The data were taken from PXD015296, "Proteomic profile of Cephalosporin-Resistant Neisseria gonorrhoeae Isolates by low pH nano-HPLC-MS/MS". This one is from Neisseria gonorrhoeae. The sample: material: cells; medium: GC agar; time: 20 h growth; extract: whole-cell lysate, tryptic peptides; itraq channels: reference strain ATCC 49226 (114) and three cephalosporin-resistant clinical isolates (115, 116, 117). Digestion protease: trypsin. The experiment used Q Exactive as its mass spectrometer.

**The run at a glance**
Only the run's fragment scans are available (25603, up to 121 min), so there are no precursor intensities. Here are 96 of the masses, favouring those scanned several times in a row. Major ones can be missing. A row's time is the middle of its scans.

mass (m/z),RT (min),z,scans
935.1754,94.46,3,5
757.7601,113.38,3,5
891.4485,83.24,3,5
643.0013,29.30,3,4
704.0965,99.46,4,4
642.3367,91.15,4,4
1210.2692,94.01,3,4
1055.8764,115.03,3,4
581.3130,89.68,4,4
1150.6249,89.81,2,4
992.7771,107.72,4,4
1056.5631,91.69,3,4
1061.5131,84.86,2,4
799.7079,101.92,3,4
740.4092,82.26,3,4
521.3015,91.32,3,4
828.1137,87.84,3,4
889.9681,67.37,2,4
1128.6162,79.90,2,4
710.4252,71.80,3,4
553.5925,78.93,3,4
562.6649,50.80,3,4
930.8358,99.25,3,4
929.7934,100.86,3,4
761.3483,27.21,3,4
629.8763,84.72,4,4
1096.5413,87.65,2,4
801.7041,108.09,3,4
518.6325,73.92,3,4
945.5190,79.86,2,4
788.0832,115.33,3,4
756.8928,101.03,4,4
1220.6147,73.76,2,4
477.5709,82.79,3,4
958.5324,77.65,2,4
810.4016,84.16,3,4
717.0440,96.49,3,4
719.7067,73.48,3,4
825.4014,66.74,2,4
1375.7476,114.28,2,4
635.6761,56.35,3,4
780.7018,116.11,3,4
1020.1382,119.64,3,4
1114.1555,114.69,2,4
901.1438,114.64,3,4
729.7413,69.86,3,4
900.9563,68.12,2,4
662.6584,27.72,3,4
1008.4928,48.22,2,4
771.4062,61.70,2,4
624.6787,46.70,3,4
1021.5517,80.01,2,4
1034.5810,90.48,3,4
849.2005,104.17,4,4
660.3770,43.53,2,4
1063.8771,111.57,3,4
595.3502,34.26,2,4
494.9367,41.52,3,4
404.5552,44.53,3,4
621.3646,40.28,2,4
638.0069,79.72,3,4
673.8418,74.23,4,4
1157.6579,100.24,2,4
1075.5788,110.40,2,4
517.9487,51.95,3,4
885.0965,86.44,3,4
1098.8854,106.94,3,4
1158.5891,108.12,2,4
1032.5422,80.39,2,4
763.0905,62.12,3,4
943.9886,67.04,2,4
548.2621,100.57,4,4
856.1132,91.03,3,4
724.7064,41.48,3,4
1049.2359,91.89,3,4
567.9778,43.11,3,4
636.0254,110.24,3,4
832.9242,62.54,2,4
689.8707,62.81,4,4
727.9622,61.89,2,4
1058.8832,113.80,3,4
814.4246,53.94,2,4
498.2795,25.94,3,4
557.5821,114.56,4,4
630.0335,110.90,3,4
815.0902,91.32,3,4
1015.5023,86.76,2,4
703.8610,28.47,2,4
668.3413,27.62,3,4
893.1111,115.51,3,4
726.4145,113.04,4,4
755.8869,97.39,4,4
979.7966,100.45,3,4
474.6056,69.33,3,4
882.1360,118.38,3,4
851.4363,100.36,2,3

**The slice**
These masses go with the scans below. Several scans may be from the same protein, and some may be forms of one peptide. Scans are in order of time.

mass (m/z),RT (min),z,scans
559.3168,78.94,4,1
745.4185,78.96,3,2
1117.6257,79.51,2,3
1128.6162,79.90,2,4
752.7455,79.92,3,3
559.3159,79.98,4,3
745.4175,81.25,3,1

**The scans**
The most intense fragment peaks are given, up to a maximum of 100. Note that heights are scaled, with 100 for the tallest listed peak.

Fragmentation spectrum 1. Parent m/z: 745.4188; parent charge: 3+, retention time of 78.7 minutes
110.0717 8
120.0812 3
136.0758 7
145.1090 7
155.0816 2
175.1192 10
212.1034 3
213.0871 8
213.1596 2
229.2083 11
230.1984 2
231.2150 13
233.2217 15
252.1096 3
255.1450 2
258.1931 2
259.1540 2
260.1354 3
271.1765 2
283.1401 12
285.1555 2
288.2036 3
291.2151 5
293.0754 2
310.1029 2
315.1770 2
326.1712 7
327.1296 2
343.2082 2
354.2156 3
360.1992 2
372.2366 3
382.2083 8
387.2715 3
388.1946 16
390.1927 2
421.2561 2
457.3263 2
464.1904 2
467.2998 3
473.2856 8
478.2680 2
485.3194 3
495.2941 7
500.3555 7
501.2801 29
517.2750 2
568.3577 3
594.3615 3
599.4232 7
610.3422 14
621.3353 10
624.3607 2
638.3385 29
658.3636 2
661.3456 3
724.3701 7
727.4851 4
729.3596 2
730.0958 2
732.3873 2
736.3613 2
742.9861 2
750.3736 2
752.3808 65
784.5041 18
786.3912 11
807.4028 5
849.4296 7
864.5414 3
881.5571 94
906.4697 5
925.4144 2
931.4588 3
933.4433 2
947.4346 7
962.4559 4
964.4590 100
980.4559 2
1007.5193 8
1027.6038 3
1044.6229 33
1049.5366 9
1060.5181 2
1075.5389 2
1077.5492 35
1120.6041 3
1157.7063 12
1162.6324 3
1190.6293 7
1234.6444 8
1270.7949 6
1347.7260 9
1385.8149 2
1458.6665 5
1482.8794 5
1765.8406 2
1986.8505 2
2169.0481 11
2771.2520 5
Fragment assignments:
immonium H 110.0717
immonium Y 136.0758
intact tag 145.1090
PG internal 155.0816
y1+ 175.1192
NP internal 212.1034
PD internal 213.0871
VL internal 213.1596
HN internal 252.1096
b1+ 260.1354
y2-NH3+ 271.1765
PGQ internal 283.1401
GQV internal 285.1555
y2+ 288.2036
PDL internal 326.1712
NPD internal 327.1296
a2+ 360.1992
PGQV internal 382.2083
y3+ 387.2715
b2+ 388.1946
HNPD internal 464.1904
a3+ 473.2856
PGQVL internal 495.2941
y4+ 500.3555
b3+ 501.2801
PGQVLV internal 594.3615
y5+ 599.4232
a4+ 610.3422
b4+ 638.3385
y6+ 727.4851
b5+ 752.3808
y7+ 784.5041
b6+ 849.4296
y8+ 881.5571
b7-NH3+ 947.4346
b7+ 964.4590
y9-NH3+ 1027.6038
y9+ 1044.6229
b8-NH3+ 1060.5181
b8+ 1077.5492
y10+ 1157.7063
a9+ 1162.6324
b9+ 1190.6293
y11+ 1270.7949
y12+ 1385.8149
y13+ 1482.8794
Suggested sequence: (+144.10)-DQIHNPDLIYPGQVLVLR
Probability correct: 99%
Runners-up: none in contention
From: LysM domain-containing protein (ESCNG_160013, A0AB74EQ34)

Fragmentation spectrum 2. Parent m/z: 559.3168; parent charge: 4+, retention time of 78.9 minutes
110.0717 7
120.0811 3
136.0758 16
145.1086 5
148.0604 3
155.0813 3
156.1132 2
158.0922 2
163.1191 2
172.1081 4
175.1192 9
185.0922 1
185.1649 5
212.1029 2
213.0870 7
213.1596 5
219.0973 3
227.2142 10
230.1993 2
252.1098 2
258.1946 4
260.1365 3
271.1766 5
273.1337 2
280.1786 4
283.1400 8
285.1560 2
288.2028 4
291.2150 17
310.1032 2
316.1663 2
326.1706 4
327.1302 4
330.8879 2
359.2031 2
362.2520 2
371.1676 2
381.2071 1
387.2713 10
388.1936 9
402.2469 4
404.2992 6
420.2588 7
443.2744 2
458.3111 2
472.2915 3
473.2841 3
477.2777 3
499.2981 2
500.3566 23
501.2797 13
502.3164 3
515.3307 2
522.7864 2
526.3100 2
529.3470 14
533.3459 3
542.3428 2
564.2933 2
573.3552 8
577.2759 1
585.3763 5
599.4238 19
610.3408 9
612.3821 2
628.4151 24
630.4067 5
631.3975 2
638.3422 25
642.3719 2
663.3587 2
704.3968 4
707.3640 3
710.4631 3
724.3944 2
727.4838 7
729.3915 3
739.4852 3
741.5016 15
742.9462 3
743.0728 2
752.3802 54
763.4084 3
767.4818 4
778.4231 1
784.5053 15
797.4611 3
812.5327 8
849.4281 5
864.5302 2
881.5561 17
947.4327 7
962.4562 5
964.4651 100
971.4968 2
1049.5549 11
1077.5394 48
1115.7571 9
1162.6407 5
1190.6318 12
The same neutral mass as scan 1, at another charge and at about the same time. Shared peaks include scan 1's y1+, y2+, y3+, y4+, y5+, y6+, y7+ and y8+.
Fragment assignments:
immonium H 110.0717
immonium Y 136.0758
intact tag 145.1086
PG internal 155.0813
y1-NH3+ 158.0922
y1+ 175.1192
PD-CO internal 185.0922
VL-CO internal 185.1649
NP internal 212.1029
PD internal 213.0870
VL internal 213.1596
HN internal 252.1098
b1+ 260.1365
y2-NH3+ 271.1766
PGQ internal 283.1400
GQV internal 285.1560
y2+ 288.2028
PDL internal 326.1706
NPD internal 327.1302
b2-NH3+ 371.1676
y3+ 387.2713
b2+ 388.1936
a3+ 473.2841
y4+ 500.3566
b3+ 501.2797
y5+ 599.4238
a4+ 610.3408
b4+ 638.3422
y6-NH3+ 710.4631
y6+ 727.4838
b5+ 752.3802
y7-NH3+ 767.4818
y7+ 784.5053
b6+ 849.4281
y8-NH3+ 864.5302
y8+ 881.5561
b7-NH3+ 947.4327
b7+ 964.4651
a8+ 1049.5549
b8+ 1077.5394
a9+ 1162.6407
b9+ 1190.6318
Suggested sequence: (+144.10)-DQIHNPDLIYPGQVLVLR
Probability correct: 99%
Runners-up: none in contention
From: LysM domain-containing protein (ESCNG_160013, A0AB74EQ34)

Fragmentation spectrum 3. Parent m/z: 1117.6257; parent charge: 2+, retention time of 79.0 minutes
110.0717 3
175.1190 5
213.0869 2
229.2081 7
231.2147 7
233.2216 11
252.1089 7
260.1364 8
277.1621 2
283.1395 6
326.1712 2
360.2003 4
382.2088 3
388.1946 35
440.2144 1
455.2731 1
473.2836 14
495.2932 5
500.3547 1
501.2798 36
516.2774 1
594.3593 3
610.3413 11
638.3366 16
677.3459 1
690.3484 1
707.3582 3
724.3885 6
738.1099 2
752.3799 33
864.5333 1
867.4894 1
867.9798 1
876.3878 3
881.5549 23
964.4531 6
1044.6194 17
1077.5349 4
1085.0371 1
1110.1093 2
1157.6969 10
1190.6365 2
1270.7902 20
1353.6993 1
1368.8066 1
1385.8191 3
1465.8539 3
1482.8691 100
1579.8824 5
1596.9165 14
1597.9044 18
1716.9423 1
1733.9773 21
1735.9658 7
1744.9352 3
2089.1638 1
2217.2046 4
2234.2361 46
The same neutral mass as scan 2, in a different charge state and at about the same time. Shared peaks include that scan's b4+, b5+, b7+, b8+, b9+, y1+, y4+ and y8+.
Fragment assignments:
immonium H 110.0717
y1+ 175.1190
PD internal 213.0869
HN internal 252.1089
b1+ 260.1364
PGQ internal 283.1395
PDL internal 326.1712
a2+ 360.2003
PGQV internal 382.2088
b2+ 388.1946
NPDL internal 440.2144
a3+ 473.2836
PGQVL internal 495.2932
y4+ 500.3547
b3+ 501.2798
PGQVLV internal 594.3593
a4+ 610.3413
b4+ 638.3366
b10++ 677.3459
a5+ 724.3885
b5+ 752.3799
y8-NH3+ 864.5333
y15++ 867.4894
y8+ 881.5549
b7+ 964.4531
y9+ 1044.6194
b8+ 1077.5349
y10+ 1157.6969
b9+ 1190.6365
y11+ 1270.7902
b10+ 1353.6993
y12-NH3+ 1368.8066
y12+ 1385.8191
y13-NH3+ 1465.8539
y13+ 1482.8691
y14-NH3+ 1579.8824
y14+ 1596.9165
y15-NH3+ 1716.9423
y15+ 1733.9773
precursor+ 2234.2361
Suggested sequence: (+144.10)-DQIHNPDLIYPGQVLVLR
Probability correct: 99%
Runners-up: none in contention
From: LysM domain-containing protein (ESCNG_160013, A0AB74EQ34)

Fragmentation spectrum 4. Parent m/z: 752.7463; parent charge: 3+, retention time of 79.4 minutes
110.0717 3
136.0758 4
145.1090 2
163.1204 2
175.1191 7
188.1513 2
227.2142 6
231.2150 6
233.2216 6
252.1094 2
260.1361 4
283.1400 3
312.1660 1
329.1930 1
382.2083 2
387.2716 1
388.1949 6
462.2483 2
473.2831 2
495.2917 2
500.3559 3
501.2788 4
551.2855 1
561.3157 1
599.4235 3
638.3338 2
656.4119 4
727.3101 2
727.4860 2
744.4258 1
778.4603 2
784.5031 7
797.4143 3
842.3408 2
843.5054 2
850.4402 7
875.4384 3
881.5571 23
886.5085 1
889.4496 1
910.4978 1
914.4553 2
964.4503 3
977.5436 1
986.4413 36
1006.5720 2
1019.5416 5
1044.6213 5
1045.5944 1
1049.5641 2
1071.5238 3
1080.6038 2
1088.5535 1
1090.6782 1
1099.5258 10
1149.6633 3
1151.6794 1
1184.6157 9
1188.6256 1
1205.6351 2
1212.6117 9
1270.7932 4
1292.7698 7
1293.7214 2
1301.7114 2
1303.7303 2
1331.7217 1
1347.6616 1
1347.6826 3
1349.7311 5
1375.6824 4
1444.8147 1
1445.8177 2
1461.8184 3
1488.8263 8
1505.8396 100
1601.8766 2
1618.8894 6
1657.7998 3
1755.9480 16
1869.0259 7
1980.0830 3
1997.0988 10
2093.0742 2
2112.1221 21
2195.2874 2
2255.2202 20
Against scan 2, the neutral mass is about 21.98 Da heavier. Recurring here: that scan's b4+, y1+, y3+, y4+, y5+, y6+, y7+ and y8+. Shifted by that mass: scan 2's b7+ to 986.4413, b8+ to 1099.5258, b9+ to 1212.6117.
Fragment assignments:
immonium H 110.0717
immonium Y 136.0758
intact tag 145.1090
y1+ 175.1191
b1+ 260.1361
PGQ internal 283.1400
PGQV internal 382.2083
y3+ 387.2716
b2+ 388.1949
IHNP internal 462.2483
a3+ 473.2831
PGQVL internal 495.2917
y4+ 500.3559
b3+ 501.2788
y5+ 599.4235
b4+ 638.3338
y6+ 727.4860
y7+ 784.5031
y8+ 881.5571
b7+ 986.4413
y9+ 1044.6213
b8+ 1099.5258
a9+ 1184.6157
b9+ 1212.6117
y11+ 1270.7932
a10+ 1347.6826
b10+ 1375.6824
y14-NH3+ 1601.8766
y14+ 1618.8894
b13+ 1657.7998
y15+ 1755.9480
y16+ 1869.0259
y17-NH3+ 1980.0830
y17+ 1997.0988
Suggested sequence: (+144.10)-DQIHNPDLIYPGQVLVLR and a sodium ion in place of a proton (+21.982 Da), position not fixed by the fragments
Probability correct: 90%
Runners-up: none in contention
From: LysM domain-containing protein (ESCNG_160013, A0AB74EQ34)

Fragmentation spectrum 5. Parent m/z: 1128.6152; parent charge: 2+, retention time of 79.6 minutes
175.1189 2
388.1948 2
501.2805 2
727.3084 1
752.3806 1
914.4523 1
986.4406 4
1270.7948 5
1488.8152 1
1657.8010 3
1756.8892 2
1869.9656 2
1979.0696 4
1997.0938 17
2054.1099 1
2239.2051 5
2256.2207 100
Same neutral mass as scan 4, at another charge and at about the same time. Recurring here: scan 4's b2+, b3+, b7+, b13+, y1+, y11+ and y17+.
Fragment assignments:
y1+ 175.1189
b2+ 388.1948
b3+ 501.2805
b5+ 752.3806
b7+ 986.4406
y11+ 1270.7948
b13+ 1657.8010
b14+ 1756.8892
b15+ 1869.9656
y17-H2O+ 1979.0696
y17+ 1997.0938
precursor+ 2256.2207
Suggested sequence: (+144.10)-DQIHNPDLIYPGQVLVLR and a sodium ion in place of a proton (+21.982 Da), position not fixed by the fragments
Probability correct: 90%
Runners-up: none in contention
From: LysM domain-containing protein (ESCNG_160013, A0AB74EQ34)

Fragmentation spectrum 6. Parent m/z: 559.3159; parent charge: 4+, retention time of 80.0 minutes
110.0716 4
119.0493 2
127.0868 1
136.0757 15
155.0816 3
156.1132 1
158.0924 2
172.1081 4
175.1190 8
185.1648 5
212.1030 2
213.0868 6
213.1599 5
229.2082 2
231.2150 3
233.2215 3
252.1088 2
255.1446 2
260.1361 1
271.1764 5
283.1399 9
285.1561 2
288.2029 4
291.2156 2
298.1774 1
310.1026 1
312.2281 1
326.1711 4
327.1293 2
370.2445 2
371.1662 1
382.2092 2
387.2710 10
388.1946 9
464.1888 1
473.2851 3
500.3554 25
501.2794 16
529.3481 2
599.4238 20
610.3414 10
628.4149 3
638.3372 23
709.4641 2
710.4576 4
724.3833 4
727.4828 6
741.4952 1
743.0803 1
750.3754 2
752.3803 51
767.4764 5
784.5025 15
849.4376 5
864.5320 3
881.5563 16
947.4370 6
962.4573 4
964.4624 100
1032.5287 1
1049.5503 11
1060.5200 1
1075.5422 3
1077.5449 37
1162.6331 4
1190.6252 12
The same neutral mass as scan 1, at another charge. Recurring here: that scan's y1+, y2+, y3+, y4+, y5+, y6+, y7+ and y8+.
Fragment assignments:
immonium H 110.0716
PG-CO internal 127.0868
immonium Y 136.0757
PG internal 155.0816
y1-NH3+ 158.0924
y1+ 175.1190
VL-CO internal 185.1648
NP internal 212.1030
PD internal 213.0868
VL internal 213.1599
HN internal 252.1088
b1+ 260.1361
y2-NH3+ 271.1764
PGQ internal 283.1399
GQV internal 285.1561
y2+ 288.2029
VLV internal 312.2281
PDL internal 326.1711
NPD internal 327.1293
y3-NH3+ 370.2445
b2-NH3+ 371.1662
PGQV internal 382.2092
y3+ 387.2710
b2+ 388.1946
HNPD internal 464.1888
a3+ 473.2851
y4+ 500.3554
b3+ 501.2794
y5+ 599.4238
a4+ 610.3414
b4+ 638.3372
y6-NH3+ 710.4576
a5+ 724.3833
y6+ 727.4828
b5+ 752.3803
y7-NH3+ 767.4764
y7+ 784.5025
b6+ 849.4376
y8-NH3+ 864.5320
y8+ 881.5563
b7-NH3+ 947.4370
b7+ 964.4624
a8+ 1049.5503
b8-NH3+ 1060.5200
b8+ 1077.5449
a9+ 1162.6331
b9+ 1190.6252
Suggested sequence: (+144.10)-DQIHNPDLIYPGQVLVLR
Probability correct: 99%
Runners-up: none in contention
From: LysM domain-containing protein (ESCNG_160013, A0AB74EQ34)

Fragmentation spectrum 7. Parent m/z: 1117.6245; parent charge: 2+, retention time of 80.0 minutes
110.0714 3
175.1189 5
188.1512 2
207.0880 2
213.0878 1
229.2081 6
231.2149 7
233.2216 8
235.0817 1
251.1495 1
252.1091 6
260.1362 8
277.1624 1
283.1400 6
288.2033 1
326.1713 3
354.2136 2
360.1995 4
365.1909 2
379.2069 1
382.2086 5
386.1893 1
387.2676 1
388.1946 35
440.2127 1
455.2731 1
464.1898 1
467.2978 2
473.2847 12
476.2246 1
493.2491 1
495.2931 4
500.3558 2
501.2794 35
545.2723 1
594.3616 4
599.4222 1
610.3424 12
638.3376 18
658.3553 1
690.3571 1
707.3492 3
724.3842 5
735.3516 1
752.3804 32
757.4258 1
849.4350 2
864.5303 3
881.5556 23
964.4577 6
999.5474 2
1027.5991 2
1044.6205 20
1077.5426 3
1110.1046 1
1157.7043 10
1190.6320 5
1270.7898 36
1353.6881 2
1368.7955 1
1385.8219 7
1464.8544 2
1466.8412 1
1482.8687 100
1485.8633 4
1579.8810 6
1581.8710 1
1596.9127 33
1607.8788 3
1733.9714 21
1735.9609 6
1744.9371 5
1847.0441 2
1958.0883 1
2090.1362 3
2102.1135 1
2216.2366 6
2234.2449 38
Same neutral mass as scan 6, in a different charge state and at about the same time. Recurring here: scan 6's b8+, b9+, y1+, y2+, y3+, y4+, y5+ and y8+.
Fragment assignments:
immonium H 110.0714
y1+ 175.1189
PD internal 213.0878
IH internal 251.1495
HN internal 252.1091
b1+ 260.1362
PGQ internal 283.1400
y2+ 288.2033
PDL internal 326.1713
a2+ 360.1995
IHN internal 365.1909
QIH internal 379.2069
PGQV internal 382.2086
y3+ 387.2676
b2+ 388.1946
NPDL internal 440.2127
HNPD internal 464.1898
a3+ 473.2847
QIHN internal 493.2491
PGQVL internal 495.2931
y4+ 500.3558
b3+ 501.2794
PGQVLV internal 594.3616
y5+ 599.4222
a4+ 610.3424
b4+ 638.3376
a5+ 724.3842
b5-NH3+ 735.3516
b5+ 752.3804
b6+ 849.4350
y8-NH3+ 864.5303
y8+ 881.5556
b7+ 964.4577
y9-NH3+ 1027.5991
y9+ 1044.6205
b8+ 1077.5426
y10+ 1157.7043
b9+ 1190.6320
y11+ 1270.7898
b10+ 1353.6881
y12-NH3+ 1368.7955
y12+ 1385.8219
y13-H2O+ 1464.8544
y13+ 1482.8687
y14-NH3+ 1579.8810
y14+ 1596.9127
y15+ 1733.9714
y16+ 1847.0441
y17-NH3+ 1958.0883
precursor+ 2234.2449
Suggested sequence: (+144.10)-DQIHNPDLIYPGQVLVLR
Probability correct: 99%
Runners-up: none in contention
From: LysM domain-containing protein (ESCNG_160013, A0AB74EQ34)

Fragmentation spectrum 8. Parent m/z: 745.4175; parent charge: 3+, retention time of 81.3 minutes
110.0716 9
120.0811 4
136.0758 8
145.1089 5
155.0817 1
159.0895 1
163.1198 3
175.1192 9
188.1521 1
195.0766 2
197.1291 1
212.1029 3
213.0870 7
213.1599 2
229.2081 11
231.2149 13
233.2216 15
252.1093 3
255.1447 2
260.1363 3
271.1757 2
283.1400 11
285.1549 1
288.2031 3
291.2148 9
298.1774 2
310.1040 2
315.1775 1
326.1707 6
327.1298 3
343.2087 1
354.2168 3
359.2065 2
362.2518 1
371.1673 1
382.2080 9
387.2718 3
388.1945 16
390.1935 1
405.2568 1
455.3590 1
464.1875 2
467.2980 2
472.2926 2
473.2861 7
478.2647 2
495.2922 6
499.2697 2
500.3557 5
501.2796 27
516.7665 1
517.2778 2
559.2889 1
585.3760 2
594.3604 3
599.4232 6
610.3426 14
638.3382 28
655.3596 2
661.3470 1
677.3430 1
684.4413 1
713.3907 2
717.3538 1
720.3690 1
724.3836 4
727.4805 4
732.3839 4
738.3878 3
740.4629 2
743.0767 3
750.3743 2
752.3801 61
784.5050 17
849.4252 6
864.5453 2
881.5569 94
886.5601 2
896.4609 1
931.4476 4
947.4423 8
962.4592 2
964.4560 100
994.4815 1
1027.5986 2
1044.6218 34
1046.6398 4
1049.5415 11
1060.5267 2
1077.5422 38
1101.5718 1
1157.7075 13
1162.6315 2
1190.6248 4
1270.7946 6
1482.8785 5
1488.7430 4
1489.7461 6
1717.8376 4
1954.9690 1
The same neutral mass as scan 7, at another charge. Shared peaks include scan 7's y3+, y4+, y5+, y8+, y9+, y10+, y11+ and y13+.
Fragment assignments:
immonium H 110.0716
immonium Y 136.0758
intact tag 145.1089
PG internal 155.0817
y1+ 175.1192
NP internal 212.1029
PD internal 213.0870
VL internal 213.1599
HN internal 252.1093
b1+ 260.1363
y2-NH3+ 271.1757
PGQ internal 283.1400
GQV internal 285.1549
y2+ 288.2031
PDL internal 326.1707
NPD internal 327.1298
b2-NH3+ 371.1673
PGQV internal 382.2080
y3+ 387.2718
b2+ 388.1945
HNPD internal 464.1875
a3+ 473.2861
PGQVL internal 495.2922
y4+ 500.3557
b3+ 501.2796
PGQVLV internal 594.3604
y5+ 599.4232
a4+ 610.3426
b4+ 638.3382
b10++ 677.3430
a5+ 724.3836
y6+ 727.4805
b5+ 752.3801
y7+ 784.5050
y8+ 881.5569
b7-NH3+ 947.4423
b7+ 964.4560
y9-NH3+ 1027.5986
y9+ 1044.6218
b8-NH3+ 1060.5267
b8+ 1077.5422
y10+ 1157.7075
a9+ 1162.6315
b9+ 1190.6248
y11+ 1270.7946
y13+ 1482.8785
b12-H2O+ 1489.7461
Suggested sequence: (+144.10)-DQIHNPDLIYPGQVLVLR
Probability correct: 99%
Runners-up: none in contention
From: LysM domain-containing protein (ESCNG_160013, A0AB74EQ34)

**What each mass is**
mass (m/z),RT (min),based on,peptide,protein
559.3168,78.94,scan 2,(+144.10)-DQIHNPDLIYPGQVLVLR,LysM domain-containing protein (A0AB74EQ34)
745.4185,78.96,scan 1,(+144.10)-DQIHNPDLIYPGQVLVLR,LysM domain-containing protein (A0AB74EQ34)
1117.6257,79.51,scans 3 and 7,(+144.10)-DQIHNPDLIYPGQVLVLR,LysM domain-containing protein (A0AB74EQ34)
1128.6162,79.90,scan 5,"(+144.10)-DQIHNPDLIYPGQVLVLR and a sodium ion in place of a proton (+21.982 Da), position not fixed by the fragments",LysM domain-containing protein (A0AB74EQ34)
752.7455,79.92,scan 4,"(+144.10)-DQIHNPDLIYPGQVLVLR plus a sodium ion in place of a proton (+21.982 Da), site not determined",LysM domain-containing protein (A0AB74EQ34)
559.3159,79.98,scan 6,(+144.10)-DQIHNPDLIYPGQVLVLR,LysM domain-containing protein (A0AB74EQ34)
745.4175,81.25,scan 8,(+144.10)-DQIHNPDLIYPGQVLVLR,LysM domain-containing protein (A0AB74EQ34)